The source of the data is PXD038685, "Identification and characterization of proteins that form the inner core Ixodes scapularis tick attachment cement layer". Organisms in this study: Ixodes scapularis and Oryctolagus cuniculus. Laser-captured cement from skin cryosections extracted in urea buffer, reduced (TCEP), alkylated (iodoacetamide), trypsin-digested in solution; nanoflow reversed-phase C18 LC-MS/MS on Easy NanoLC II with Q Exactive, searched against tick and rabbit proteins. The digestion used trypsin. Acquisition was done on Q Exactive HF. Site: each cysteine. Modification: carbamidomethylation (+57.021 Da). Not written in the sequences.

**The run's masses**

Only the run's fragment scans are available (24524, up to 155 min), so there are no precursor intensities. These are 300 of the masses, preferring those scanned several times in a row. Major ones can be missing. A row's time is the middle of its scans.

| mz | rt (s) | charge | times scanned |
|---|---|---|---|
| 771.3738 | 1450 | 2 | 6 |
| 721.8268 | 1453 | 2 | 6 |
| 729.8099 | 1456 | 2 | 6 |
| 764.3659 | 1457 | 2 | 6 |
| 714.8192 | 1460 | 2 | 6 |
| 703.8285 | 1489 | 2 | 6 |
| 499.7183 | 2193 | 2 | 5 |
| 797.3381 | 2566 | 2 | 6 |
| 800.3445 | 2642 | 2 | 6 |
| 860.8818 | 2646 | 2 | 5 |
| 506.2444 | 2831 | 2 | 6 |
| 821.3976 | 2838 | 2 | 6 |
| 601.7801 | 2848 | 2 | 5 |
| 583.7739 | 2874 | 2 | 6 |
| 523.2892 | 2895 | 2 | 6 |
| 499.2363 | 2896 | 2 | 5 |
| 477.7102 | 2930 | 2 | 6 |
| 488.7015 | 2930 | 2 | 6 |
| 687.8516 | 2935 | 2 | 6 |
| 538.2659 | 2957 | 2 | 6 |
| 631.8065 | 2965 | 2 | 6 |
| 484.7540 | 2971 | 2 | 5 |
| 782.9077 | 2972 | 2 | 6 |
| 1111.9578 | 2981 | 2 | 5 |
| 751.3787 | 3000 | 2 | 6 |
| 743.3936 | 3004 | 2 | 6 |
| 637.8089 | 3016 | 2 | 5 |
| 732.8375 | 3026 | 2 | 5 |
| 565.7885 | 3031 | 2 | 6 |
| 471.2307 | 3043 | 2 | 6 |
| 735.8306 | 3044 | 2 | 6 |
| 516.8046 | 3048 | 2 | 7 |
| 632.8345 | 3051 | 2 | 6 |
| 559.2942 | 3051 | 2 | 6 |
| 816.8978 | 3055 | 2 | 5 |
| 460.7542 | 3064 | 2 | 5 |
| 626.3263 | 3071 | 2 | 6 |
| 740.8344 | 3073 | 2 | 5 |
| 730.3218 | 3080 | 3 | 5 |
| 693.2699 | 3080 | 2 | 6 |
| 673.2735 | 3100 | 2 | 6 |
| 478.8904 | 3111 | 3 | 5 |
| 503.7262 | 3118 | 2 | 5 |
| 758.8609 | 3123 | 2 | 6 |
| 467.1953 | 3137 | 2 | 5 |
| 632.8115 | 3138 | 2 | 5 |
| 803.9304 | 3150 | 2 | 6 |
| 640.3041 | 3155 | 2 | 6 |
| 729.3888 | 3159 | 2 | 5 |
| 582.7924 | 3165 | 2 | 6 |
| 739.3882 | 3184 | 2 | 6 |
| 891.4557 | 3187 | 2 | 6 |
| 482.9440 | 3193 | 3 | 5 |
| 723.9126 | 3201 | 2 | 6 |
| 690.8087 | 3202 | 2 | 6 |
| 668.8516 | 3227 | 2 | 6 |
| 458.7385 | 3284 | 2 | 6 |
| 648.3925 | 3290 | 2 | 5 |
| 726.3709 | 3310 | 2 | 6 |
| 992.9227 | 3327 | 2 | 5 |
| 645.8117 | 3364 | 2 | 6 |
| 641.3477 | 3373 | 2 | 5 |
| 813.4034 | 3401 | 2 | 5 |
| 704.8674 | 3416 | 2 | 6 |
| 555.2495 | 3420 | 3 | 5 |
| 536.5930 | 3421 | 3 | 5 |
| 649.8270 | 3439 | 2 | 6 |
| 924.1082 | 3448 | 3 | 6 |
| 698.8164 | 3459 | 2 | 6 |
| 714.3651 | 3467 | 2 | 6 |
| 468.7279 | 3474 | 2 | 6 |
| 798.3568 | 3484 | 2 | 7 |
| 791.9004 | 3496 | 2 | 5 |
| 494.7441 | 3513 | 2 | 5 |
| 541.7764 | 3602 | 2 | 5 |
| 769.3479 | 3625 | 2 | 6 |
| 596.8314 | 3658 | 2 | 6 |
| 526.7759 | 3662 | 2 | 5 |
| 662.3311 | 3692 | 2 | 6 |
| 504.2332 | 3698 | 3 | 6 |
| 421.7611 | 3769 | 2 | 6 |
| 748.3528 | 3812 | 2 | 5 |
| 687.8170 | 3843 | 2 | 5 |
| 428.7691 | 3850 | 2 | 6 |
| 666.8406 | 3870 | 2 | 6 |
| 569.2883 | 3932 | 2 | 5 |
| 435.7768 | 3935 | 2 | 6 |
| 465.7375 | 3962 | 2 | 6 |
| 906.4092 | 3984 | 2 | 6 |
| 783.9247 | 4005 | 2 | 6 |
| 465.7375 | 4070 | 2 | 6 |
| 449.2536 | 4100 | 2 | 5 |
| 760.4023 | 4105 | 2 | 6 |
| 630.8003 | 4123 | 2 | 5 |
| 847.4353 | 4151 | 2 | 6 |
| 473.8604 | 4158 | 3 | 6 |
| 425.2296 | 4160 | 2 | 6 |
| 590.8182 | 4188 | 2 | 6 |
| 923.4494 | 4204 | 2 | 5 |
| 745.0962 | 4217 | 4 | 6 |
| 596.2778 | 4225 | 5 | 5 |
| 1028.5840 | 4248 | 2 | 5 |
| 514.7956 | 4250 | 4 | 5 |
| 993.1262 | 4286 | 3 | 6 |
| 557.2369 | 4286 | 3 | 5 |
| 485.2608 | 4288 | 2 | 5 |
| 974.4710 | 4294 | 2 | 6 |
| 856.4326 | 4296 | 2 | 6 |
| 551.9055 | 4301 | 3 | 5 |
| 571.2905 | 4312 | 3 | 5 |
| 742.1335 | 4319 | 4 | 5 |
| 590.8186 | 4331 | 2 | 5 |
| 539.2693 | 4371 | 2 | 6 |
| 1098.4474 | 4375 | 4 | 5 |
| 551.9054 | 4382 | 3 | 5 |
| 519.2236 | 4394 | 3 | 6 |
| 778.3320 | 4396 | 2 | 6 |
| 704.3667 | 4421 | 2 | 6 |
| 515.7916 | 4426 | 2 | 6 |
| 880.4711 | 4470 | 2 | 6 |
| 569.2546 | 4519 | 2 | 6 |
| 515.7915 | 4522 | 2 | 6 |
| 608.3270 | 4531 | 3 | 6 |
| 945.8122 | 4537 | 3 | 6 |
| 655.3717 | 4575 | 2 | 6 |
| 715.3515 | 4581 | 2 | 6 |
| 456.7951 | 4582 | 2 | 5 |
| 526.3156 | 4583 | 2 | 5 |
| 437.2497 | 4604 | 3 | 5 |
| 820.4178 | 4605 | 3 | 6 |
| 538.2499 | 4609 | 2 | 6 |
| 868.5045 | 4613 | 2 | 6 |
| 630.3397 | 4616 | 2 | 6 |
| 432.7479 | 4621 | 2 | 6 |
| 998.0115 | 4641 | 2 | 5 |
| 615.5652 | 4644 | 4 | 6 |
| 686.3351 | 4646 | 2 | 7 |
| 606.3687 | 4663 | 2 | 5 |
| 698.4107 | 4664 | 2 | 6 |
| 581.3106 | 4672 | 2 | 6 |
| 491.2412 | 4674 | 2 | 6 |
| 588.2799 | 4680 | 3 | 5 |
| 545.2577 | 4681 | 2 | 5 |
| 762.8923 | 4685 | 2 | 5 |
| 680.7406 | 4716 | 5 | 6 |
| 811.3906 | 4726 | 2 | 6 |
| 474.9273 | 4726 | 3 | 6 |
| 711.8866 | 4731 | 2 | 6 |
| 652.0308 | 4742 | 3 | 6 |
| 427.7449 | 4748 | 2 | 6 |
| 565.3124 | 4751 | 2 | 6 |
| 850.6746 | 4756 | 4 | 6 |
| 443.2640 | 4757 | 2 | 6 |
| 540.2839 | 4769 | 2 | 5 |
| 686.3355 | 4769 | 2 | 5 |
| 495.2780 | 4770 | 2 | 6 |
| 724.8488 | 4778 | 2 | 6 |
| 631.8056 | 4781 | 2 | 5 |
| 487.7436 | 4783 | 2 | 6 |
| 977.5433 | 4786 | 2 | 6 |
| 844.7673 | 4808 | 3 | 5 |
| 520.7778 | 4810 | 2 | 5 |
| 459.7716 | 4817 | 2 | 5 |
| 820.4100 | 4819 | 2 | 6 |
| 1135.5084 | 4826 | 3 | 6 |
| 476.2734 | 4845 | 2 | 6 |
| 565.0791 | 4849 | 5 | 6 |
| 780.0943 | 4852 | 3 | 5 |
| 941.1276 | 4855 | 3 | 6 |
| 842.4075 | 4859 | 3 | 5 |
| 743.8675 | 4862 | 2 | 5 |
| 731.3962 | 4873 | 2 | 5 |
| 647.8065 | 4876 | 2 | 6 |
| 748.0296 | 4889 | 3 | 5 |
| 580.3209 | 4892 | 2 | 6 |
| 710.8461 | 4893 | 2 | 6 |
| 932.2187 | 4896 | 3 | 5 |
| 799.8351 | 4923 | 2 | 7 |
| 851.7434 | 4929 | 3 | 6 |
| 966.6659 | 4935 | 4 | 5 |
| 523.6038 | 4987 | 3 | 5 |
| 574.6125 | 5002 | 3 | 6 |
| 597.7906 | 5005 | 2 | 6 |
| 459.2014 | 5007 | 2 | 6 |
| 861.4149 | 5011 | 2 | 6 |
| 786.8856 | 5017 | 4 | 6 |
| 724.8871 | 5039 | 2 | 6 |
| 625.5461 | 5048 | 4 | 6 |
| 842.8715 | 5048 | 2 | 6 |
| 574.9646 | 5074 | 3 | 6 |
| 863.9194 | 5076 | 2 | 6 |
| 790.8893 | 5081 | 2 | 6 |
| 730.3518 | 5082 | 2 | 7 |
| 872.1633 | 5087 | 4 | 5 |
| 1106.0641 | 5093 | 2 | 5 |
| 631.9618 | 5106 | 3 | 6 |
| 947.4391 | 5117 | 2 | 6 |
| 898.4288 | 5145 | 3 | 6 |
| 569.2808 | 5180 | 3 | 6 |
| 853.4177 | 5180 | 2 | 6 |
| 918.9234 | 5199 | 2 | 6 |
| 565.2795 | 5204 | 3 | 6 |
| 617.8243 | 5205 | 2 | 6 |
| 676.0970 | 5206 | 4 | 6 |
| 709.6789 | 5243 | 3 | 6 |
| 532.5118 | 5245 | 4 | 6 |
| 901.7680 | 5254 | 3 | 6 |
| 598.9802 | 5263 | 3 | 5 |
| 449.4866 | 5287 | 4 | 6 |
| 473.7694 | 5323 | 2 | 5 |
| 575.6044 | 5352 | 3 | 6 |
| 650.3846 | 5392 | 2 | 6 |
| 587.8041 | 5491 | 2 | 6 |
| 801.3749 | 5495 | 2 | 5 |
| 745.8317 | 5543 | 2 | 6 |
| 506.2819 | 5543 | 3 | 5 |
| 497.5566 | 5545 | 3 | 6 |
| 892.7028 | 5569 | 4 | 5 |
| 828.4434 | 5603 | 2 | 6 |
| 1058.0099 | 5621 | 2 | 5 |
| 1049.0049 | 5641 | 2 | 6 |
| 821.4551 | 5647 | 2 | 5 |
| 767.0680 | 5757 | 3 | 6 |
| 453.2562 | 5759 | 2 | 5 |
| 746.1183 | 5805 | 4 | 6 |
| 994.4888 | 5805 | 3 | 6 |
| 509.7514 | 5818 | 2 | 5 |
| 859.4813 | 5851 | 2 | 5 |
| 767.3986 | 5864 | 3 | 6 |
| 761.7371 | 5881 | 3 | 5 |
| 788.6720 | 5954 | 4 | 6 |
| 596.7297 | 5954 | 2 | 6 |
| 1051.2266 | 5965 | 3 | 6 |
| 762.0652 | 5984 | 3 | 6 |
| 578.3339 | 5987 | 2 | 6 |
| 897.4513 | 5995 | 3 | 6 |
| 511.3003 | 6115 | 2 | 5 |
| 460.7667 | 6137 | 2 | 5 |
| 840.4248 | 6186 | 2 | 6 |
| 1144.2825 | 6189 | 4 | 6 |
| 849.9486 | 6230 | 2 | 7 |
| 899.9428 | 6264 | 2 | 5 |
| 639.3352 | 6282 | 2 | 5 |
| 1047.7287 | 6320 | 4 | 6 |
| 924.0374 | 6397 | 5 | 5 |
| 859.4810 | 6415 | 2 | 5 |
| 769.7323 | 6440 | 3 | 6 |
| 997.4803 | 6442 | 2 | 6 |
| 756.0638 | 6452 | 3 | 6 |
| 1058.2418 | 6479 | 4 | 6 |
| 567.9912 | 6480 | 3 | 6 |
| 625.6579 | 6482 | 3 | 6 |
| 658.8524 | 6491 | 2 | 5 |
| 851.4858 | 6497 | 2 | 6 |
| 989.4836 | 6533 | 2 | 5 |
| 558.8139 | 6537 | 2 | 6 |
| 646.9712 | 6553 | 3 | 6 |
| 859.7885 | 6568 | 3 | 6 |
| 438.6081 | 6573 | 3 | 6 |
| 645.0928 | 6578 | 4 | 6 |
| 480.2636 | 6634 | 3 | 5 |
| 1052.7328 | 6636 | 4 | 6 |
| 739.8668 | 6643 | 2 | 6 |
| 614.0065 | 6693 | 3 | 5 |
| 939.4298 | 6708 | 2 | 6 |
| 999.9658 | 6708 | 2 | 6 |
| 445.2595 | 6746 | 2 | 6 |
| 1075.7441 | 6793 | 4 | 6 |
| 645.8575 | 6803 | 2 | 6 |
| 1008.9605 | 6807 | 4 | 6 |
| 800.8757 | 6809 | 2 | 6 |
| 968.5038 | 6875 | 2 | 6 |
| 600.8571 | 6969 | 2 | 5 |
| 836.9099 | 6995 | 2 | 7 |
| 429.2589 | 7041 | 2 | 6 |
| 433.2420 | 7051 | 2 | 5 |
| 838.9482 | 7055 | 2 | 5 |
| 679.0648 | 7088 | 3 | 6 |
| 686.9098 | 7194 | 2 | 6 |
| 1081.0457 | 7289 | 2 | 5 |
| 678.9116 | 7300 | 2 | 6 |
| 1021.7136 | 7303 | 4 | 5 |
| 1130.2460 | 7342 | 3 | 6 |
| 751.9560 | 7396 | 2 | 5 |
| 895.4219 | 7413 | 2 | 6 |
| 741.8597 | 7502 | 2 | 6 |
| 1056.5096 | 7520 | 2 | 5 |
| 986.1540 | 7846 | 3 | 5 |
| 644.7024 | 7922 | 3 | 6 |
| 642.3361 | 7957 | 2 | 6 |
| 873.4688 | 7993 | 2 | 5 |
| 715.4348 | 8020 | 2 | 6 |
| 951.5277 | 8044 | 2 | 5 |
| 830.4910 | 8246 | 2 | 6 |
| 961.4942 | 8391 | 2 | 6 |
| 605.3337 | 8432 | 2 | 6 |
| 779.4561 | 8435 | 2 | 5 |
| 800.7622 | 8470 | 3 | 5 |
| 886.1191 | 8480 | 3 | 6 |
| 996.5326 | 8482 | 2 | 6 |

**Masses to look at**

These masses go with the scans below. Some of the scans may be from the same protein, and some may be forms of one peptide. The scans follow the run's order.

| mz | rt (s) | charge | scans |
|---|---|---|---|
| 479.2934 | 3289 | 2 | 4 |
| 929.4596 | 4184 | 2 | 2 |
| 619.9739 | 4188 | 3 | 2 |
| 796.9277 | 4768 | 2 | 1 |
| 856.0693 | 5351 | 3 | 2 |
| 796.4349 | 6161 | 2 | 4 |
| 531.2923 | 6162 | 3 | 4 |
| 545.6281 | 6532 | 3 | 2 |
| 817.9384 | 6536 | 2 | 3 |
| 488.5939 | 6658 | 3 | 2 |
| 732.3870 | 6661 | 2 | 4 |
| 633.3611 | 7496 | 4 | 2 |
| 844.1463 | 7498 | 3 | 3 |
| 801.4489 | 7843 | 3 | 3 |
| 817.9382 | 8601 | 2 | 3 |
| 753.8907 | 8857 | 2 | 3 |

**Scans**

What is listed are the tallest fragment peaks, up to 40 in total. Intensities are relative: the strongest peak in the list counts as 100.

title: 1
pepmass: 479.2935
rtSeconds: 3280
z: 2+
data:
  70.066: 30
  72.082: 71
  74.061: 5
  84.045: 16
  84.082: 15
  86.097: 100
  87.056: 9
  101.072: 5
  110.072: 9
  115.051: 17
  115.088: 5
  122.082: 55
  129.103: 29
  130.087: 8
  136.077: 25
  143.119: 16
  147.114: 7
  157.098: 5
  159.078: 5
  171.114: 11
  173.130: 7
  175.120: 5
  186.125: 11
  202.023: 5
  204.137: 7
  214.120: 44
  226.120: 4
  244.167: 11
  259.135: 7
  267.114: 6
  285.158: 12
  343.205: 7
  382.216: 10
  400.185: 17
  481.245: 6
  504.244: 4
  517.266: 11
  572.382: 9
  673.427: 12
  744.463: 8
Marked peaks: 147.114 (y1) | 244.167 (y2) | 572.382 (y5) | 673.427 (y6) | 744.463 (y7) | 115.051 (b1) | 214.120 (b2) | 285.158 (b3) | 129.103 (y1-H2O) | 130.087 (y1-NH3) | 87.056 (a1) | 186.125 (a2) | 143.119 (internal-VA-CO) | 171.114 (internal-VA) | 70.066 (immonium P) | 72.082 (immonium V) | 74.061 (immonium T) | 84.082 (immonium K-NH3) | 86.097 (immonium L/I)
Suggested sequence: (+43.01)-AVATSLKPK
Confidence: moderate, 80%
From: Putative conserved plasma membrane protein (A0A4D5RN48), if the peptide is right

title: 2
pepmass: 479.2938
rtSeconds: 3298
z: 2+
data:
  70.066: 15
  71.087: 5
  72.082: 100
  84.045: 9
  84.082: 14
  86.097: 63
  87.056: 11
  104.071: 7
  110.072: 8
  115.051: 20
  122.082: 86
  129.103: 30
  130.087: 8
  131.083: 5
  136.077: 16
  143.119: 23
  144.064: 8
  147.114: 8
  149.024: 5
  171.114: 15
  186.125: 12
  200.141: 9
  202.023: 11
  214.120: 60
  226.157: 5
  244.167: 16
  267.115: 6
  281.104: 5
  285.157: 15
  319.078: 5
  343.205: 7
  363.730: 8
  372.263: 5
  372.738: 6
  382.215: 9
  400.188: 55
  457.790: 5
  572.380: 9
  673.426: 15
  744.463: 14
Marked peaks: 147.114 (y1) | 244.167 (y2) | 372.263 (y3) | 572.380 (y5) | 673.426 (y6) | 744.463 (y7) | 372.738 (y7++) | 115.051 (b1) | 214.120 (b2) | 285.157 (b3) | 129.103 (y1-H2O) | 130.087 (y1-NH3) | 226.157 (y2-H2O) | 363.730 (y7-H2O++) | 87.056 (a1) | 186.125 (a2) | 143.119 (internal-VA-CO) | 171.114 (internal-VA) | 70.066 (immonium P) | 72.082 (immonium V) | 84.082 (immonium K-NH3) | 86.097 (immonium L/I)
Suggested sequence: (+43.01)-AVATSLKPK
Confidence: moderate, 80%
From: Putative conserved plasma membrane protein (A0A4D5RN48), if the peptide is right

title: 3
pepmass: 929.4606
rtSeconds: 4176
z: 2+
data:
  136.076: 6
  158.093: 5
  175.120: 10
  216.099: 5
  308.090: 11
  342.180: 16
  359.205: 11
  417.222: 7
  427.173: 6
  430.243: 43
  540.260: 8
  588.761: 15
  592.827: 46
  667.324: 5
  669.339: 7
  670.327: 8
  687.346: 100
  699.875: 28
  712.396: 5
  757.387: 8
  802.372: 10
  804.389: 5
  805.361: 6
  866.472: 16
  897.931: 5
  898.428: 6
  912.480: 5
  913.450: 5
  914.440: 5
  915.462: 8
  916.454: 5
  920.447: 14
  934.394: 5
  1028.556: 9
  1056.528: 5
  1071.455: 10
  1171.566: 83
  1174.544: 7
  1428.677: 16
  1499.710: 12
Marked peaks: 175.120 (y1) | 359.205 (y3) | 430.243 (y4) | 687.346 (y6) | 802.372 (y7) | 915.462 (y8) | 1028.556 (y9) | 592.827 (y10++) | 699.875 (y12++) | 757.387 (y13++) | 216.099 (b2) | 1056.528 (b9) | 1171.566 (b10) | 1428.677 (b12) | 1499.710 (b13) | 158.093 (y1-NH3) | 342.180 (y3-NH3) | 669.339 (y6-H2O) | 670.327 (y6-NH3) | 898.428 (y8-NH3) | 920.447 (parent-H2O++)
Suggested sequence: SQEDVDRLIDQEAPSR
Confidence: very high, 99%
From: Putative conserved plasma membrane protein (A0A4D5RN48)

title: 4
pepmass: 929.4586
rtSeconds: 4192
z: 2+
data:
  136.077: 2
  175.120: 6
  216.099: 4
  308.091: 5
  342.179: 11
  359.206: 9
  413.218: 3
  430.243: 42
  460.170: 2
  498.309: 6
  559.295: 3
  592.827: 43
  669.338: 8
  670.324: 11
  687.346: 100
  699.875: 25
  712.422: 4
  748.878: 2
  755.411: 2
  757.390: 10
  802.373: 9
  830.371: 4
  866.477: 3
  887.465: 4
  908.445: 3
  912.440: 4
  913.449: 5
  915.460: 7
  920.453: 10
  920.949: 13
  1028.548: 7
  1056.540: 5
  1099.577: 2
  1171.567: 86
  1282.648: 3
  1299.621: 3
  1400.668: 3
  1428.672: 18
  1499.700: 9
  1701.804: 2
Same precursor as scan 3 and at about the same time. Shared peaks include scan 3's y4, y6, y7, y8, y9, y10++, y12++ and y13++.
Marked peaks: 175.120 (y1) | 359.206 (y3) | 430.243 (y4) | 687.346 (y6) | 802.373 (y7) | 915.460 (y8) | 1028.548 (y9) | 592.827 (y10++) | 699.875 (y12++) | 757.390 (y13++) | 216.099 (b2) | 460.170 (b4) | 830.371 (b7) | 1056.540 (b9) | 1171.567 (b10) | 1299.621 (b11) | 1428.672 (b12) | 1499.700 (b13) | 342.179 (y3-NH3) | 413.218 (y4-NH3) | 669.338 (y6-H2O) | 670.324 (y6-NH3) | 1282.648 (y11-NH3) | 748.878 (y13-NH3++) | 1400.668 (a12) | 920.453 (parent-H2O++) | 920.949 (parent-NH3++) | 498.309 (internal-DRLI)
Suggested sequence: SQEDVDRLIDQEAPSR
Confidence: very high, 99%
From: Putative conserved plasma membrane protein (A0A4D5RN48)

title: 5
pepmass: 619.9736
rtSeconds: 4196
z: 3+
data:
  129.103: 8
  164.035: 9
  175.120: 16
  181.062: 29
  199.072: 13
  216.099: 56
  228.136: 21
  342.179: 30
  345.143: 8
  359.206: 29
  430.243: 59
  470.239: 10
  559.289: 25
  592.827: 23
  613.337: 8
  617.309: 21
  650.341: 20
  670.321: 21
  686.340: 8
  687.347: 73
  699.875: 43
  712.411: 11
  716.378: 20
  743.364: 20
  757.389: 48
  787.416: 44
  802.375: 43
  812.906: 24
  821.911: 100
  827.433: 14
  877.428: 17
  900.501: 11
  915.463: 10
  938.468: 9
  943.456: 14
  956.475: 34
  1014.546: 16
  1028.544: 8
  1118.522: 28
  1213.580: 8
The same neutral mass as scan 4, at another charge and at about the same time. The peaks in common include scan 4's y4, y6, y7, y8, y9, y10++, y12++ and y13++.
Marked peaks: 175.120 (y1) | 359.206 (y3) | 430.243 (y4) | 559.289 (y5) | 687.347 (y6) | 802.375 (y7) | 915.463 (y8) | 1028.544 (y9) | 592.827 (y10++) | 650.341 (y11++) | 699.875 (y12++) | 757.389 (y13++) | 821.911 (y14++) | 216.099 (b2) | 345.143 (b3) | 943.456 (b8) | 342.179 (y3-NH3) | 670.321 (y6-NH3) | 812.906 (y14-H2O++) | 877.428 (y15-NH3++) | 199.072 (b2-NH3)
Suggested sequence: SQEDVDRLIDQEAPSR
Confidence: very high, 99%
From: Putative conserved plasma membrane protein (A0A4D5RN48)

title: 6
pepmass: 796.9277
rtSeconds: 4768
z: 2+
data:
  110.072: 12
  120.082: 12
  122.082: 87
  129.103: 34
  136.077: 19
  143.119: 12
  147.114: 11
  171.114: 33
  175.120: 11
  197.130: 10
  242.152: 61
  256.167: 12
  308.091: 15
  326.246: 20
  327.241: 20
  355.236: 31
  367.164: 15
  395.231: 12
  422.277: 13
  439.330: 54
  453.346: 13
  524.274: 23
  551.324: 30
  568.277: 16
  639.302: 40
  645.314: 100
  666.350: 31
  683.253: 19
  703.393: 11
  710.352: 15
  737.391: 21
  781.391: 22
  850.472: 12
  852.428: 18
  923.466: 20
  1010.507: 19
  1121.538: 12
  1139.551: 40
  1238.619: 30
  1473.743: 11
Marked peaks: 147.114 (y1) | 422.277 (y3) | 551.324 (y4) | 666.350 (y5) | 737.391 (y6) | 850.472 (y7) | 1010.507 (y8) | 1139.551 (y9) | 1238.619 (y10) | 171.114 (b2) | 242.152 (b3) | 355.236 (b4) | 129.103 (y1-H2O) | 1121.538 (y9-H2O) | 143.119 (a2) | 327.241 (a4) | 256.167 (internal-AAL) | 120.082 (immonium F)
Suggested sequence: VAALVECIAN(+0.98)EFKK
Confidence: very high, 99%
From: Putative conserved plasma membrane protein (A0A4D5RN48)

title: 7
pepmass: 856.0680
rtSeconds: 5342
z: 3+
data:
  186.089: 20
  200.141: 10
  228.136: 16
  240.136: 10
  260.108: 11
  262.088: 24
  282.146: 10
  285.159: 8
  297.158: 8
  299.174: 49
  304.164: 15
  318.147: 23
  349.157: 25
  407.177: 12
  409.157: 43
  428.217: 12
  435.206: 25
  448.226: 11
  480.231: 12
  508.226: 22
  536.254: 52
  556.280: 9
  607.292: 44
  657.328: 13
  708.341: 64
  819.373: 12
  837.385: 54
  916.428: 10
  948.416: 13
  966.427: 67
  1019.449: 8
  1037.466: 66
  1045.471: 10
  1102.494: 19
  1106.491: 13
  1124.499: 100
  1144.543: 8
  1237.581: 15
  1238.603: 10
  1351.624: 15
Marked peaks: 304.164 (y2) | 435.206 (y3) | 536.254 (y4) | 607.292 (y5) | 708.341 (y6) | 837.385 (y7) | 966.427 (y8) | 1037.466 (y9) | 1124.499 (y10) | 1237.581 (y11) | 1351.624 (y12) | 186.089 (b2) | 299.174 (b3) | 428.217 (b4) | 556.280 (b5) | 657.328 (b6) | 916.428 (b8) | 1045.471 (b9) | 1102.494 (b10) | 819.373 (y7-H2O) | 948.416 (y8-H2O) | 1019.449 (y9-H2O) | 1106.491 (y10-H2O) | 282.146 (b3-NH3) | 200.141 (internal-LN-CO) | 228.136 (internal-LN) | 260.108 (internal-CV) | 262.088 (internal-TC) | 285.159 (internal-GLN)
Suggested sequence: NAIEQTCVEGLNLSAEETATMER
Confidence: very high, 99%
From: Putative conserved plasma membrane protein (A0A4D5RN48)

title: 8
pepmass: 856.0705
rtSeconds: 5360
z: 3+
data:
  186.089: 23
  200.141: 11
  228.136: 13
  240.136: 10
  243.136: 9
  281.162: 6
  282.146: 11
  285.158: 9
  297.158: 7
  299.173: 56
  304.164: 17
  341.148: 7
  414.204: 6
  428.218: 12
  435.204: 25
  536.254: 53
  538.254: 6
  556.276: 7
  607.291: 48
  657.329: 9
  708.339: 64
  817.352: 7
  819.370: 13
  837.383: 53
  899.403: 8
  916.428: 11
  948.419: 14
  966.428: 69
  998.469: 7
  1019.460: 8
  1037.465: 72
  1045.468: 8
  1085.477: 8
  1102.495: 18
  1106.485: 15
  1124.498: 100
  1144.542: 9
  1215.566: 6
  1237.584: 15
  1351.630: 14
Same precursor as scan 7 and at about the same time. Recurring here: that scan's y5, y6, y7, y8, y9, y10, y11 and y12.
Marked peaks: 304.164 (y2) | 435.204 (y3) | 536.254 (y4) | 607.291 (y5) | 708.339 (y6) | 837.383 (y7) | 966.428 (y8) | 1037.465 (y9) | 1124.498 (y10) | 1237.584 (y11) | 1351.630 (y12) | 186.089 (b2) | 299.173 (b3) | 428.218 (b4) | 556.276 (b5) | 657.329 (b6) | 817.352 (b7) | 916.428 (b8) | 1045.468 (b9) | 1102.495 (b10) | 1215.566 (b11) | 819.370 (y7-H2O) | 948.419 (y8-H2O) | 1019.460 (y9-H2O) | 1106.485 (y10-H2O) | 281.162 (b3-H2O) | 282.146 (b3-NH3) | 899.403 (b8-NH3) | 200.141 (internal-LN-CO) | 228.136 (internal-LN) | 243.136 (internal-IE) | 285.158 (internal-GLN) | 414.204 (internal-EGLN)
Suggested sequence: NAIEQTCVEGLNLSAEETATMER
Confidence: very high, 99%
From: Putative conserved plasma membrane protein (A0A4D5RN48)

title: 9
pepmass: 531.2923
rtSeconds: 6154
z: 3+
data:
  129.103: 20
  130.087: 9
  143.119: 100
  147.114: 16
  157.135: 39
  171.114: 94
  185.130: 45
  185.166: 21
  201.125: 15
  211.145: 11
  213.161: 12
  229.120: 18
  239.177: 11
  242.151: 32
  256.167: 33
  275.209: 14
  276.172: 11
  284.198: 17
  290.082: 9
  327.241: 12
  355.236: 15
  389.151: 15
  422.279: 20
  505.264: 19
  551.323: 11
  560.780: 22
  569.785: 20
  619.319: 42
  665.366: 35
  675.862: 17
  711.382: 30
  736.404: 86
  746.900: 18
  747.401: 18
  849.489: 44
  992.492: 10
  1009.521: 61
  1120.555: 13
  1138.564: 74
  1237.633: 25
Compared with scan 6, this peptide measures about 0.99 Da lighter. Recurring here: scan 6's b2, b3, b4, y1, y3 and y4. Moved by the same mass: scan 6's y5 to 665.366, y6 to 736.404, y7 to 849.489, y8 to 1009.521, y9 to 1138.564.
Marked peaks: 147.114 (y1) | 275.209 (y2) | 422.279 (y3) | 551.323 (y4) | 665.366 (y5) | 736.404 (y6) | 849.489 (y7) | 1009.521 (y8) | 505.264 (y8++) | 1138.564 (y9) | 569.785 (y9++) | 1237.633 (y10) | 619.319 (y10++) | 675.862 (y11++) | 711.382 (y12++) | 746.900 (y13++) | 171.114 (b2) | 242.151 (b3) | 355.236 (b4) | 129.103 (y1-H2O) | 130.087 (y1-NH3) | 992.492 (y8-NH3) | 1120.555 (y9-H2O) | 560.780 (y9-H2O++) | 143.119 (a2) | 327.241 (a4) | 157.135 (internal-AL-CO) | 185.130 (internal-AL) | 185.166 (internal-LV-CO) | 201.125 (internal-VE-CO) | 213.161 (internal-LV) | 229.120 (internal-VE) | 256.167 (internal-AAL) | 276.172 (internal-FK) | 284.198 (internal-ALV) | 290.082 (internal-EC) | 389.151 (internal-VEC) | 747.401 (y13++ iso1)
Suggested sequence: VAALVECIANEFKK
Confidence: very high, 99%
From: Putative conserved plasma membrane protein (A0A4D5RN48)

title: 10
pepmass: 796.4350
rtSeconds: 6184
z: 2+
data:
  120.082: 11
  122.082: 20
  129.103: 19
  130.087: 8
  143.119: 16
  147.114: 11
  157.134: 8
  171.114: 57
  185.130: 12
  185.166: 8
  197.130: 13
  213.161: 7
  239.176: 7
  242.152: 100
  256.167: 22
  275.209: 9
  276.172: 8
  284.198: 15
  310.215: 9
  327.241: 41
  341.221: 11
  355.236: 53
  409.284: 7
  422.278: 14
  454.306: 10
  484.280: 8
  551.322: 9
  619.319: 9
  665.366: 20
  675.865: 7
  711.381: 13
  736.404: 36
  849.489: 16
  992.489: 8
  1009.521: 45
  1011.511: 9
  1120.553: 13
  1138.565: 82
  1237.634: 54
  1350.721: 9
Same neutral mass as scan 9, in a different charge state. Recurring here: scan 9's y6, y7, y8, y9, y10, y10++, y11++ and y12++.
Marked peaks: 147.114 (y1) | 275.209 (y2) | 422.278 (y3) | 551.322 (y4) | 665.366 (y5) | 736.404 (y6) | 849.489 (y7) | 1009.521 (y8) | 1138.565 (y9) | 1237.634 (y10) | 619.319 (y10++) | 1350.721 (y11) | 675.865 (y11++) | 711.381 (y12++) | 171.114 (b2) | 242.152 (b3) | 355.236 (b4) | 454.306 (b5) | 129.103 (y1-H2O) | 130.087 (y1-NH3) | 992.489 (y8-NH3) | 1120.553 (y9-H2O) | 143.119 (a2) | 327.241 (a4) | 157.134 (internal-AL-CO) | 185.130 (internal-AL) | 185.166 (internal-LV-CO) | 213.161 (internal-LV) | 256.167 (internal-AAL) | 276.172 (internal-FK) | 284.198 (internal-ALV) | 120.082 (immonium F)
Suggested sequence: VAALVECIANEFKK
Confidence: very high, 99%
From: Putative conserved plasma membrane protein (A0A4D5RN48)

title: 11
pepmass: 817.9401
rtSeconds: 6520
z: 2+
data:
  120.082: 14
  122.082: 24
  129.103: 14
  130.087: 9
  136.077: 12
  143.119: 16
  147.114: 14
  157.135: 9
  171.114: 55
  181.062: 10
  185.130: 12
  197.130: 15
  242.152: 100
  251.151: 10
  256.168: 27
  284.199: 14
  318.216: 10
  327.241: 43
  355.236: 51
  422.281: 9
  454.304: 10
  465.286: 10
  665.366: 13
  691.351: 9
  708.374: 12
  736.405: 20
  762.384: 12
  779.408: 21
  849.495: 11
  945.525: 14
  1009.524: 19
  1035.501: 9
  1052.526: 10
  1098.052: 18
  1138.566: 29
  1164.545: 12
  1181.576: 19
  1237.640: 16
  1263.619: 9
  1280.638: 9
Relative to scan 10, the neutral mass is about 43.01 Da heavier. The peaks in common include scan 10's b2, b3, b4, b5 and y1. Shifted by that mass: that scan's y2 to 318.216, y3 to 465.286, y5 to 708.374, y6 to 779.408, y8 to 1052.526.
Marked peaks: 147.114 (y1) | 318.216 (y2) | 465.286 (y3) | 708.374 (y5) | 779.408 (y6) | 1052.526 (y8) | 1181.576 (y9) | 1280.638 (y10) | 171.114 (b2) | 242.152 (b3) | 355.236 (b4) | 454.304 (b5) | 129.103 (y1-H2O) | 130.087 (y1-NH3) | 691.351 (y5-NH3) | 762.384 (y6-NH3) | 1035.501 (y8-NH3) | 1164.545 (y9-NH3) | 1263.619 (y10-NH3) | 143.119 (a2) | 327.241 (a4) | 157.135 (internal-AL-CO) | 185.130 (internal-AL) | 256.168 (internal-AAL) | 284.199 (internal-ALV) | 120.082 (immonium F)
Suggested sequence: VAALVECIANEFK(+43.01)K
Confidence: high, 90%
From: Putative conserved plasma membrane protein (A0A4D5RN48)

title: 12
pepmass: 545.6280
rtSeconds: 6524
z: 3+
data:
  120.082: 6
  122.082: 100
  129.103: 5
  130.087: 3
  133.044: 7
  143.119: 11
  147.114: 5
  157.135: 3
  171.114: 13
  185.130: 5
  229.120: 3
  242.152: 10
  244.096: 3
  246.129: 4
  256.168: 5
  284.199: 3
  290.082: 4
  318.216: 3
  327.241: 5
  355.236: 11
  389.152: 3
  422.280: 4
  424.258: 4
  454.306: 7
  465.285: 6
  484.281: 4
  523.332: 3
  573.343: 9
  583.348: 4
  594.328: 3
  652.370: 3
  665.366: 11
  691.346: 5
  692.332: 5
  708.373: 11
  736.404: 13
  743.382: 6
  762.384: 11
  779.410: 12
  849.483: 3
Same neutral mass as scan 11, in a different charge state and at about the same time. The peaks in common include that scan's b3, b4, b5, y1, y2, y3, y5 and y6.
Marked peaks: 147.114 (y1) | 318.216 (y2) | 465.285 (y3) | 594.328 (y4) | 708.373 (y5) | 779.410 (y6) | 171.114 (b2) | 242.152 (b3) | 355.236 (b4) | 454.306 (b5) | 583.348 (b6) | 743.382 (b7) | 129.103 (y1-H2O) | 130.087 (y1-NH3) | 691.346 (y5-NH3) | 762.384 (y6-NH3) | 143.119 (a2) | 327.241 (a4) | 256.168 (internal-AAL) | 284.199 (internal-ALV) | 389.152 (internal-VEC) | 120.082 (immonium F) | 133.044 (immonium C(cam))
Suggested sequence: VAALVECIANEFK(+43.01)K
Confidence: high, 90%
From: Putative conserved plasma membrane protein (A0A4D5RN48)

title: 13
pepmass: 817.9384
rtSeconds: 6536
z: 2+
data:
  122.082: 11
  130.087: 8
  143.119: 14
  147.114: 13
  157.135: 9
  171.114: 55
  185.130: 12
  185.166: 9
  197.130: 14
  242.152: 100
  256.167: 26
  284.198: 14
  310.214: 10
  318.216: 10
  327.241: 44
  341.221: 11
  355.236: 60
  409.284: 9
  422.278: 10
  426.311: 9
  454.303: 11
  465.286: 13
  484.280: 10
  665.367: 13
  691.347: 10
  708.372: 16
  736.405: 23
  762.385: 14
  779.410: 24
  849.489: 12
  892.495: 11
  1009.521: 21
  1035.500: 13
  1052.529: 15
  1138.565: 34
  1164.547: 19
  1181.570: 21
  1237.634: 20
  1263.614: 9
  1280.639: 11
Same neutral mass as scan 12, in a different charge state and at about the same time. The peaks in common include scan 12's b3, b4, b5, y1, y2, y3, y5 and y6.
Marked peaks: 147.114 (y1) | 318.216 (y2) | 465.286 (y3) | 708.372 (y5) | 779.410 (y6) | 892.495 (y7) | 1052.529 (y8) | 1181.570 (y9) | 1280.639 (y10) | 171.114 (b2) | 242.152 (b3) | 355.236 (b4) | 454.303 (b5) | 130.087 (y1-NH3) | 691.347 (y5-NH3) | 762.385 (y6-NH3) | 1035.500 (y8-NH3) | 1164.547 (y9-NH3) | 1263.614 (y10-NH3) | 143.119 (a2) | 327.241 (a4) | 426.311 (a5) | 157.135 (internal-AL-CO) | 185.130 (internal-AL) | 256.167 (internal-AAL) | 284.198 (internal-ALV)
Suggested sequence: VAALVECIANEFK(+43.01)K
Confidence: high, 90%
From: Putative conserved plasma membrane protein (A0A4D5RN48)

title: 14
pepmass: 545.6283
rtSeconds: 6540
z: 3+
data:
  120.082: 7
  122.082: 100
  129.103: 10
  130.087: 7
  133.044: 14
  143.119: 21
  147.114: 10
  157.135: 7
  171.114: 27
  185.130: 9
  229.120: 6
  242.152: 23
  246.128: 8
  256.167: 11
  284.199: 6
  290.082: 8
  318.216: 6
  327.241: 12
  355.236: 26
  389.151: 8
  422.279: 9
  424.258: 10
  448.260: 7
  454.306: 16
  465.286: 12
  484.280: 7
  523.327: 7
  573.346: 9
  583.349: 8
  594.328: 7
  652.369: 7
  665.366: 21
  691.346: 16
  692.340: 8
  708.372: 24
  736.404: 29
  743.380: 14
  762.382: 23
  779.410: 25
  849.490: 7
The same neutral mass as scan 13, at another charge and at about the same time. Shared peaks include scan 13's b3, b4, b5, y1, y2, y3, y5 and y6.
Marked peaks: 147.114 (y1) | 318.216 (y2) | 465.286 (y3) | 594.328 (y4) | 708.372 (y5) | 779.410 (y6) | 171.114 (b2) | 242.152 (b3) | 355.236 (b4) | 454.306 (b5) | 583.349 (b6) | 743.380 (b7) | 129.103 (y1-H2O) | 130.087 (y1-NH3) | 448.260 (y3-NH3) | 691.346 (y5-NH3) | 762.382 (y6-NH3) | 143.119 (a2) | 327.241 (a4) | 157.135 (internal-AL-CO) | 185.130 (internal-AL) | 229.120 (internal-VE) | 256.167 (internal-AAL) | 284.199 (internal-ALV) | 290.082 (internal-EC) | 389.151 (internal-VEC) | 120.082 (immonium F) | 133.044 (immonium C(cam))
Suggested sequence: VAALVECIANEFK(+43.01)K
Confidence: high, 90%
From: Putative conserved plasma membrane protein (A0A4D5RN48)

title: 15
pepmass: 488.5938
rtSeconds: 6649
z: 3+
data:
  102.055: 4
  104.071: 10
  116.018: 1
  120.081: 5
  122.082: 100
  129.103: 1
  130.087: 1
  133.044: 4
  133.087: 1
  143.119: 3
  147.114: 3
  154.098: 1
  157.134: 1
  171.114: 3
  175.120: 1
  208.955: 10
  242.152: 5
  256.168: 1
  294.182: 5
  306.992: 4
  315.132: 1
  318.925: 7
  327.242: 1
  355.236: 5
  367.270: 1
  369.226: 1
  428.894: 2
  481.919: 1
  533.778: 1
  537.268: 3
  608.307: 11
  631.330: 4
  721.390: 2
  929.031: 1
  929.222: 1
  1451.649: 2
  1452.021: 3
Against scan 9, the neutral mass is about 128.10 Da lighter. The peaks in common include scan 9's b2, b3, b4 and y1. Moved by the same mass: scan 9's y3 to 294.182 (y2 here), y5 to 537.268 (y4 here), y6 to 608.307 (y5 here), y7 to 721.390 (y6 here).
Marked peaks: 147.114 (y1) | 294.182 (y2) | 537.268 (y4) | 608.307 (y5) | 721.390 (y6) | 171.114 (b2) | 242.152 (b3) | 355.236 (b4) | 129.103 (y1-H2O) | 130.087 (y1-NH3) | 143.119 (a2) | 327.242 (a4) | 256.168 (internal-AAL) | 315.132 (internal-ANE) | 102.055 (immonium E) | 120.081 (immonium F) | 133.044 (immonium C(cam))
Suggested sequence: VAALVECIANEFK
Confidence: very high, 99%
From: Putative conserved plasma membrane protein (A0A4D5RN48)

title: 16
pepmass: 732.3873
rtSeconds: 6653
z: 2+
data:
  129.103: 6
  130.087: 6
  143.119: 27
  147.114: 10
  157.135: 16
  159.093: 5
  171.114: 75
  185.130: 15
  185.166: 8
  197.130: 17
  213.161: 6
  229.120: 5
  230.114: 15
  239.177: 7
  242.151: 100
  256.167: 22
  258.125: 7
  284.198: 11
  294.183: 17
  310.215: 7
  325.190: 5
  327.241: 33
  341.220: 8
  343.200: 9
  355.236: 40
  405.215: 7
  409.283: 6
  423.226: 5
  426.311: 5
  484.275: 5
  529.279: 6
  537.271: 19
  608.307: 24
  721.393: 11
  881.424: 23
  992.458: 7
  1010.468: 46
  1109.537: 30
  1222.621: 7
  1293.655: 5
Same neutral mass as scan 15, at another charge and at about the same time. The peaks in common include scan 15's b2, b3, b4, y1, y2, y4, y5 and y6.
Marked peaks: 147.114 (y1) | 294.183 (y2) | 423.226 (y3) | 537.271 (y4) | 608.307 (y5) | 721.393 (y6) | 881.424 (y7) | 1010.468 (y8) | 1109.537 (y9) | 1222.621 (y10) | 1293.655 (y11) | 171.114 (b2) | 242.151 (b3) | 355.236 (b4) | 129.103 (y1-H2O) | 130.087 (y1-NH3) | 405.215 (y3-H2O) | 992.458 (y8-H2O) | 143.119 (a2) | 327.241 (a4) | 157.135 (internal-AL-CO) | 185.130 (internal-AL) | 185.166 (internal-LV-CO) | 213.161 (internal-LV) | 229.120 (internal-VE) | 256.167 (internal-AAL) | 284.198 (internal-ALV)
Suggested sequence: VAALVECIANEFK
Confidence: very high, 99%
From: Putative conserved plasma membrane protein (A0A4D5RN48)

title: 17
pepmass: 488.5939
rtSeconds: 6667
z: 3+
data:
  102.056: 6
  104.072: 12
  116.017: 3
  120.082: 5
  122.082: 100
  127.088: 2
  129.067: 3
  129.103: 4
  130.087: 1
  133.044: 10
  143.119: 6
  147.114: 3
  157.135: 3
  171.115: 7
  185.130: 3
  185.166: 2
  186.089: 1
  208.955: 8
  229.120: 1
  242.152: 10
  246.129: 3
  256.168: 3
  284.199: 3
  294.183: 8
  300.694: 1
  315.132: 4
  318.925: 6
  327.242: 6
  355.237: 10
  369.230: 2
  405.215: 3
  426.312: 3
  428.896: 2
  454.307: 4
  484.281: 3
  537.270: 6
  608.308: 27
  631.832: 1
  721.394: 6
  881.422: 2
The same neutral mass as scan 16, in a different charge state and at about the same time. Recurring here: that scan's b3, b4, y1, y2, y4, y5, y6 and y7.
Marked peaks: 147.114 (y1) | 294.183 (y2) | 537.270 (y4) | 608.308 (y5) | 721.394 (y6) | 881.422 (y7) | 171.115 (b2) | 242.152 (b3) | 355.237 (b4) | 454.307 (b5) | 129.103 (y1-H2O) | 130.087 (y1-NH3) | 405.215 (y3-H2O) | 143.119 (a2) | 327.242 (a4) | 426.312 (a5) | 256.168 (internal-AAL) | 284.199 (internal-ALV) | 315.132 (internal-ANE) | 102.056 (immonium E) | 120.082 (immonium F) | 133.044 (immonium C(cam))
Suggested sequence: VAALVECIANEFK
Confidence: very high, 99%
From: Putative conserved plasma membrane protein (A0A4D5RN48)

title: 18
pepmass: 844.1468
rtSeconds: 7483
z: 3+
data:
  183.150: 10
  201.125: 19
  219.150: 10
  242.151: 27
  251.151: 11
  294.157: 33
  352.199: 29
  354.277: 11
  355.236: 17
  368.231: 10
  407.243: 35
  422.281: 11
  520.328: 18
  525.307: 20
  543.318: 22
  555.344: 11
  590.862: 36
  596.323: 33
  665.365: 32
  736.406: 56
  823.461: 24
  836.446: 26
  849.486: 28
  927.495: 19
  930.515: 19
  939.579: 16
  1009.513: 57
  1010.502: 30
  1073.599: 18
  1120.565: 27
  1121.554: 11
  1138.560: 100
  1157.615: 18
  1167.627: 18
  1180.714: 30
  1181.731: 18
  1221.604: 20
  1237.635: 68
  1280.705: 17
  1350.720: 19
Relative to scan 10, this peptide measures about 938.56 Da heavier. The peaks in common include that scan's y3, y5, y6, y7, y8, y9, y10 and y11. Shifted by that mass: scan 10's b3 to 1180.714 (b12 here).
Marked peaks: 422.281 (y3) | 665.365 (y5) | 736.406 (y6) | 849.486 (y7) | 1009.513 (y8) | 1138.560 (y9) | 1237.635 (y10) | 1350.720 (y11) | 930.515 (y16++) | 242.151 (b3) | 543.318 (b6) | 939.579 (b9) | 555.344 (b11++) | 1180.714 (b12) | 590.862 (b12++) | 1120.565 (y9-H2O) | 1121.554 (y9-NH3) | 525.307 (b6-H2O) | 201.125 (internal-SL) | 355.236 (internal-VAAL) | 368.231 (internal-PK(+43.01)V)
Suggested sequence: AVATSLKPK(+43.01)VAALVECIANEFKK
Confidence: high, 90%
From: Putative conserved plasma membrane protein (A0A4D5RN48)

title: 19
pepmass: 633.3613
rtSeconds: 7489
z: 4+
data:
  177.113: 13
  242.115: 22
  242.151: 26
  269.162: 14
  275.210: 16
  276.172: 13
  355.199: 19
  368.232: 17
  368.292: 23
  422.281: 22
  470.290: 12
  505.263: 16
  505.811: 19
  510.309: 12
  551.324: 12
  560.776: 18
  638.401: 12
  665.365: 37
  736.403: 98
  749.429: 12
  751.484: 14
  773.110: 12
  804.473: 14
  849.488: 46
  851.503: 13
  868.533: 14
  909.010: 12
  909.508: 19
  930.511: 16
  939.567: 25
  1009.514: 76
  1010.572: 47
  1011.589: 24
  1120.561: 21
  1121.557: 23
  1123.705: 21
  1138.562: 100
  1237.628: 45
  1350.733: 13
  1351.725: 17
Same neutral mass as scan 18, at another charge and at about the same time. Shared peaks include that scan's y3, y5, y6, y7, y8, y9, y10 and y16++.
Marked peaks: 275.210 (y2) | 422.281 (y3) | 551.324 (y4) | 665.365 (y5) | 736.403 (y6) | 849.488 (y7) | 1009.514 (y8) | 505.263 (y8++) | 1138.562 (y9) | 1237.628 (y10) | 930.511 (y16++) | 242.151 (b3) | 939.567 (b9) | 470.290 (b9++) | 1120.561 (y9-H2O) | 560.776 (y9-H2O++) | 638.401 (b13-H2O++) | 269.162 (internal-PK(+43.01)) | 276.172 (internal-FK) | 368.232 (internal-PK(+43.01)V) | 510.309 (internal-PK(+43.01)VAA) | 1121.557 (y9-H2O iso1)
Suggested sequence: AVATSLKPK(+43.01)VAALVECIANEFKK
Confidence: moderate, 80%
Other candidates: AVATSLK(+43.01)PKVAALVECIANEFKK, very low, 10%
From: Putative conserved plasma membrane protein (A0A4D5RN48)

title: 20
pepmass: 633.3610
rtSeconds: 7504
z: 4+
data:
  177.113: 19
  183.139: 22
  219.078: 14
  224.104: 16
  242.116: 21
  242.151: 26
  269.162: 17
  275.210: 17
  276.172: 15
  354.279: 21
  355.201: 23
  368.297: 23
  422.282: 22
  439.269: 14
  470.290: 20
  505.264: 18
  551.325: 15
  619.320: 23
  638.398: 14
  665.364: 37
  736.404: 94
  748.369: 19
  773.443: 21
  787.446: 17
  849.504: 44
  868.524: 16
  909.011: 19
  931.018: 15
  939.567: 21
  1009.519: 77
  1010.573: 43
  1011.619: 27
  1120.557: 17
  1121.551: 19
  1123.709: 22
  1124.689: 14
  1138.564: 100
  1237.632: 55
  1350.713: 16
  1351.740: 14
Marked peaks: 275.210 (y2) | 422.282 (y3) | 551.325 (y4) | 665.364 (y5) | 736.404 (y6) | 1009.519 (y8) | 505.264 (y8++) | 1138.564 (y9) | 1237.632 (y10) | 619.320 (y10++) | 1350.713 (y11) | 909.011 (y16++) | 787.446 (y21+++) | 242.151 (b3) | 939.567 (b9) | 470.290 (b9++) | 1120.557 (y9-H2O) | 1121.551 (y9-NH3) | 638.398 (b13-H2O++) | 269.162 (internal-K(+43.01)P) | 276.172 (internal-FK)
Suggested sequence: AVATSLK(+43.01)PKVAALVECIANEFKK
Confidence: low, 40%
Other candidates: AVATSLKPK(+43.01)VAALVECIANEFKK, very low, 35%; (+43.01)-AVATSLKPKVAALVECIANEFKK, very low, 10%
From: Putative conserved plasma membrane protein (A0A4D5RN48)

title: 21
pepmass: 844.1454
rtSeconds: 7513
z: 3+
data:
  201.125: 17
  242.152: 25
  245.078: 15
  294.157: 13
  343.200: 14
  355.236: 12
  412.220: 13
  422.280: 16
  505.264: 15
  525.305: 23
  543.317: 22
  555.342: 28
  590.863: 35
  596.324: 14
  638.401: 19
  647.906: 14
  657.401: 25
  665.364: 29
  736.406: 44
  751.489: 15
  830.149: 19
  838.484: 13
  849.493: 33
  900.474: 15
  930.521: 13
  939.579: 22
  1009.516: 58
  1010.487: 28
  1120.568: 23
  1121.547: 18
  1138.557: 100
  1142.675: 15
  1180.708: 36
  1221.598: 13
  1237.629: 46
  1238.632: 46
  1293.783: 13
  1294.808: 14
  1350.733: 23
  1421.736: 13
Same precursor as scan 18. Shared peaks include scan 18's y5, y6, y7, y8, y9, y10, y11 and y16++.
Marked peaks: 422.280 (y3) | 665.364 (y5) | 736.406 (y6) | 849.493 (y7) | 1009.516 (y8) | 505.264 (y8++) | 1138.557 (y9) | 1237.629 (y10) | 1350.733 (y11) | 1421.736 (y12) | 930.521 (y16++) | 242.152 (b3) | 343.200 (b4) | 543.317 (b6) | 939.579 (b9) | 555.342 (b11++) | 1180.708 (b12) | 590.863 (b12++) | 1293.783 (b13) | 1120.568 (y9-H2O) | 1121.547 (y9-NH3) | 412.220 (b5-H2O) | 525.305 (b6-H2O) | 638.401 (b13-H2O++) | 838.484 (parent-NH3+++) | 201.125 (internal-SL) | 355.236 (internal-VAAL) | 1238.632 (y10 iso1)
Suggested sequence: AVATSLKPK(+43.01)VAALVECIANEFKK
Confidence: high, 85%
From: Putative conserved plasma membrane protein (A0A4D5RN48)

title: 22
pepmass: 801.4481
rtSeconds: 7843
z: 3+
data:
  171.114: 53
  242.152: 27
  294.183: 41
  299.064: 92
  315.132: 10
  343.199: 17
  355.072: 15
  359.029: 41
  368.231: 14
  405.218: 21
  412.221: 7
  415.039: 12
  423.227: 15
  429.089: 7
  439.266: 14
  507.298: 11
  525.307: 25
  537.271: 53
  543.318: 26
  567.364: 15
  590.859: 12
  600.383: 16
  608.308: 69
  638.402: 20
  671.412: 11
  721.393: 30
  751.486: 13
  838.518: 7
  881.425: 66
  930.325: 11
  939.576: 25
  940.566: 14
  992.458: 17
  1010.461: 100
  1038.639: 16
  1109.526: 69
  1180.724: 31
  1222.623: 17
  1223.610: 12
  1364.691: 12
Compared with scan 21, the neutral mass is about 128.09 Da lighter. Shared peaks include scan 21's b3, b4, b6, b9, b12 and b12++. Moved by the same mass: that scan's y3 to 294.183 (y2 here), y5 to 537.271 (y4 here), y6 to 608.308 (y5 here), y7 to 721.393 (y6 here), y8 to 881.425 (y7 here).
Marked peaks: 294.183 (y2) | 423.227 (y3) | 537.271 (y4) | 608.308 (y5) | 721.393 (y6) | 881.425 (y7) | 1010.461 (y8) | 1109.526 (y9) | 1222.623 (y10) | 1364.691 (y12) | 171.114 (b2) | 242.152 (b3) | 343.199 (b4) | 543.318 (b6) | 671.412 (b7) | 939.576 (b9) | 1038.639 (b10) | 1180.724 (b12) | 590.859 (b12++) | 405.218 (y3-H2O) | 992.458 (y8-H2O) | 412.221 (b5-H2O) | 525.307 (b6-H2O) | 638.402 (b13-H2O++) | 315.132 (internal-ANE) | 368.231 (internal-PK(+43.01)V) | 439.266 (internal-PK(+43.01)VA)
Suggested sequence: AVATSLKPK(+43.01)VAALVECIANEFK
Confidence: high, 90%
From: Putative conserved plasma membrane protein (A0A4D5RN48)

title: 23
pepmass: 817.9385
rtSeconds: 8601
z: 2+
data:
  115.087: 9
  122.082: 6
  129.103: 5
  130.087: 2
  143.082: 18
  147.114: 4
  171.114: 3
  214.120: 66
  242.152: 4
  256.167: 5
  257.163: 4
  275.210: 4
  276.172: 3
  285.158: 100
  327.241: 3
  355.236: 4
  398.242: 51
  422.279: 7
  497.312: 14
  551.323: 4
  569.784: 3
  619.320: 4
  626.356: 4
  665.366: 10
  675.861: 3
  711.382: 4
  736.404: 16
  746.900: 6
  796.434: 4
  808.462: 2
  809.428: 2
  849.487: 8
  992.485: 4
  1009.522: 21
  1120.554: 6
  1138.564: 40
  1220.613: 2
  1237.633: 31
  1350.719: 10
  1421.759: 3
Compared with scan 10, this peptide measures about 43.01 Da heavier. Shared peaks include that scan's y7, y8, y9, y10, y10++, y11, y11++ and y12++. Moved by the same mass: that scan's b2 to 214.120, b3 to 285.158, b4 to 398.242, b5 to 497.312.
Marked peaks: 147.114 (y1) | 275.210 (y2) | 422.279 (y3) | 551.323 (y4) | 665.366 (y5) | 736.404 (y6) | 849.487 (y7) | 1009.522 (y8) | 1138.564 (y9) | 569.784 (y9++) | 1237.633 (y10) | 619.320 (y10++) | 1350.719 (y11) | 675.861 (y11++) | 1421.759 (y12) | 711.382 (y12++) | 746.900 (y13++) | 143.082 (b1) | 214.120 (b2) | 285.158 (b3) | 398.242 (b4) | 497.312 (b5) | 626.356 (b6) | 129.103 (y1-H2O) | 130.087 (y1-NH3) | 992.485 (y8-NH3) | 1120.554 (y9-H2O) | 1220.613 (y10-NH3) | 115.087 (a1) | 257.163 (a3) | 809.428 (parent-NH3++) | 256.167 (internal-AAL) | 276.172 (internal-FK) | 355.236 (internal-AALV)
Suggested sequence: (+43.01)-VAALVECIANEFKK
Confidence: high, 90%
From: Putative conserved plasma membrane protein (A0A4D5RN48)

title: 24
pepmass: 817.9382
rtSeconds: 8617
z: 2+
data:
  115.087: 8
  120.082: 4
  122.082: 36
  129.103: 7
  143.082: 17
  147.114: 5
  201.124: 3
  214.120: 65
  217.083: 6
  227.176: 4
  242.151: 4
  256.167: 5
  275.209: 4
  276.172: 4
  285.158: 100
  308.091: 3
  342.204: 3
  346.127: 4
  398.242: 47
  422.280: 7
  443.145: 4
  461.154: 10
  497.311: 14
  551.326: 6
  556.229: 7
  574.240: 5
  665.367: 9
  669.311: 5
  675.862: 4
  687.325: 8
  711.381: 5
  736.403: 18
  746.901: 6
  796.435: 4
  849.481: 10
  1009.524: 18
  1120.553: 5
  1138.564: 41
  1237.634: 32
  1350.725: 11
Same precursor as scan 23 and at about the same time. Recurring here: scan 23's y7, y8, y9, y10, y11, y11++, y12++ and y13++.
Marked peaks: 147.114 (y1) | 275.209 (y2) | 422.280 (y3) | 551.326 (y4) | 665.367 (y5) | 736.403 (y6) | 849.481 (y7) | 1009.524 (y8) | 1138.564 (y9) | 1237.634 (y10) | 1350.725 (y11) | 675.862 (y11++) | 711.381 (y12++) | 746.901 (y13++) | 143.082 (b1) | 214.120 (b2) | 285.158 (b3) | 398.242 (b4) | 497.311 (b5) | 129.103 (y1-H2O) | 1120.553 (y9-H2O) | 115.087 (a1) | 256.167 (internal-AAL) | 276.172 (internal-FK) | 342.204 (internal-LVE) | 120.082 (immonium F)
Suggested sequence: (+43.01)-VAALVECIANEFKK
Confidence: high, 90%
From: Putative conserved plasma membrane protein (A0A4D5RN48)

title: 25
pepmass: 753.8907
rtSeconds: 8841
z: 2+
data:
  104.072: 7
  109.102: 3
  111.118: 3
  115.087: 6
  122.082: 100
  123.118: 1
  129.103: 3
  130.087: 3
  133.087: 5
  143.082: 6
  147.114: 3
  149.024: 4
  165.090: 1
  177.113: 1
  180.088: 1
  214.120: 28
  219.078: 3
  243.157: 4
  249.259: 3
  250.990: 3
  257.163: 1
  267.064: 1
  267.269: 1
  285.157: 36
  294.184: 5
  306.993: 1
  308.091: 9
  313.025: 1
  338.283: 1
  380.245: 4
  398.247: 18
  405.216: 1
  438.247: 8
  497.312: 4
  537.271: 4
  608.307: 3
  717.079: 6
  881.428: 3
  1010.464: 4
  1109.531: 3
Compared with scan 16, the neutral mass is about 43.01 Da heavier. Recurring here: scan 16's y1, y2, y4, y5, y7, y8 and y9. Moved by the same mass: that scan's b2 to 214.120, b3 to 285.157, b4 to 398.247.
Marked peaks: 147.114 (y1) | 294.184 (y2) | 537.271 (y4) | 608.307 (y5) | 881.428 (y7) | 1010.464 (y8) | 1109.531 (y9) | 143.082 (b1) | 214.120 (b2) | 285.157 (b3) | 398.247 (b4) | 497.312 (b5) | 129.103 (y1-H2O) | 130.087 (y1-NH3) | 405.216 (y3-H2O) | 115.087 (a1) | 257.163 (a3)
Suggested sequence: (+43.01)-VAALVECIANEFK
Confidence: high, 90%
From: Putative conserved plasma membrane protein (A0A4D5RN48)

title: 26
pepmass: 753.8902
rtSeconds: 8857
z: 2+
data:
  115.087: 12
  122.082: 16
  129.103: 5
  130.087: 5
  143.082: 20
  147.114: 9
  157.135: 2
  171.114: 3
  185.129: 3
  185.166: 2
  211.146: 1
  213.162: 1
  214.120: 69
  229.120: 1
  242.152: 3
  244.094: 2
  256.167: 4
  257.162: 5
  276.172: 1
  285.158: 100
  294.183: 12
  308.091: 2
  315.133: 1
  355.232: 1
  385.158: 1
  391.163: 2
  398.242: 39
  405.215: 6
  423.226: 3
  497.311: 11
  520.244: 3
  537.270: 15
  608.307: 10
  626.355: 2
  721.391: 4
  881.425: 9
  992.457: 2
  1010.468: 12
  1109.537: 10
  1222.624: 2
The same precursor as scan 25 and at about the same time. Shared peaks include scan 25's b5, y1, y2, y4, y5, y7, y8 and y9.
Marked peaks: 147.114 (y1) | 294.183 (y2) | 423.226 (y3) | 537.270 (y4) | 608.307 (y5) | 721.391 (y6) | 881.425 (y7) | 1010.468 (y8) | 1109.537 (y9) | 1222.624 (y10) | 143.082 (b1) | 214.120 (b2) | 285.158 (b3) | 398.242 (b4) | 497.311 (b5) | 626.355 (b6) | 129.103 (y1-H2O) | 130.087 (y1-NH3) | 276.172 (y2-H2O) | 405.215 (y3-H2O) | 520.244 (y4-NH3) | 992.457 (y8-H2O) | 115.087 (a1) | 257.162 (a3) | 157.135 (internal-AL-CO) | 185.129 (internal-AL) | 185.166 (internal-LV-CO) | 213.162 (internal-LV) | 229.120 (internal-VE) | 244.094 (internal-NE) | 256.167 (internal-AAL) | 315.133 (internal-ANE) | 391.163 (internal-NEF)
Suggested sequence: (+43.01)-VAALVECIANEFK
Confidence: high, 90%
From: Putative conserved plasma membrane protein (A0A4D5RN48)

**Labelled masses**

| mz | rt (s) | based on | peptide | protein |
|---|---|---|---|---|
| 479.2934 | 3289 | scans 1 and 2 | (+43.01)-AVATSLKPK (uncertain) | Putative conserved plasma membrane protein (A0A4D5RN48), if the peptide is right |
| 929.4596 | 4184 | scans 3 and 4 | SQEDVDRLIDQEAPSR | Putative conserved plasma membrane protein (A0A4D5RN48) |
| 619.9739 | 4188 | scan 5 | SQEDVDRLIDQEAPSR | Putative conserved plasma membrane protein (A0A4D5RN48) |
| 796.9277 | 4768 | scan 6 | VAALVECIAN(+0.98)EFKK | Putative conserved plasma membrane protein (A0A4D5RN48) |
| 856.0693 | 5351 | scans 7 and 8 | NAIEQTCVEGLNLSAEETATMER | Putative conserved plasma membrane protein (A0A4D5RN48) |
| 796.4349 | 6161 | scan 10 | VAALVECIANEFKK | Putative conserved plasma membrane protein (A0A4D5RN48) |
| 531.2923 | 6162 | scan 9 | VAALVECIANEFKK | Putative conserved plasma membrane protein (A0A4D5RN48) |
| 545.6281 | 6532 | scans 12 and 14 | VAALVECIANEFK(+43.01)K | Putative conserved plasma membrane protein (A0A4D5RN48) |
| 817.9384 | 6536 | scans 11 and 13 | VAALVECIANEFK(+43.01)K | Putative conserved plasma membrane protein (A0A4D5RN48) |
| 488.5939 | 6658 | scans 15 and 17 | VAALVECIANEFK | Putative conserved plasma membrane protein (A0A4D5RN48) |
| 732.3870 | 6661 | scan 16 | VAALVECIANEFK | Putative conserved plasma membrane protein (A0A4D5RN48) |
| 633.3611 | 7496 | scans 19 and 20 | AVATSLKPK(+43.01)VAALVECIANEFKK (site uncertain) | Putative conserved plasma membrane protein (A0A4D5RN48) |
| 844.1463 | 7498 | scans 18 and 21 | AVATSLKPK(+43.01)VAALVECIANEFKK | Putative conserved plasma membrane protein (A0A4D5RN48) |
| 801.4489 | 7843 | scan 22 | AVATSLKPK(+43.01)VAALVECIANEFK | Putative conserved plasma membrane protein (A0A4D5RN48) |
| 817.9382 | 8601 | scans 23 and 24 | (+43.01)-VAALVECIANEFKK | Putative conserved plasma membrane protein (A0A4D5RN48) |
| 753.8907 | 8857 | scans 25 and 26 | (+43.01)-VAALVECIANEFK | Putative conserved plasma membrane protein (A0A4D5RN48) |

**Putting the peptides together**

- Scans 3, 4, 5, 6, 7, 8, 9, 10, 11, 12, 13, 14, 15, 16, 17, 18, 19, 20, 21, 22, 23, 24, 25 and 26: 6 peptides of Putative conserved plasma membrane protein (A0A4D5RN48). These scans cover residues 65-87 and 101-139 of its 147 residues. Scans 1 and 2 may belong here too.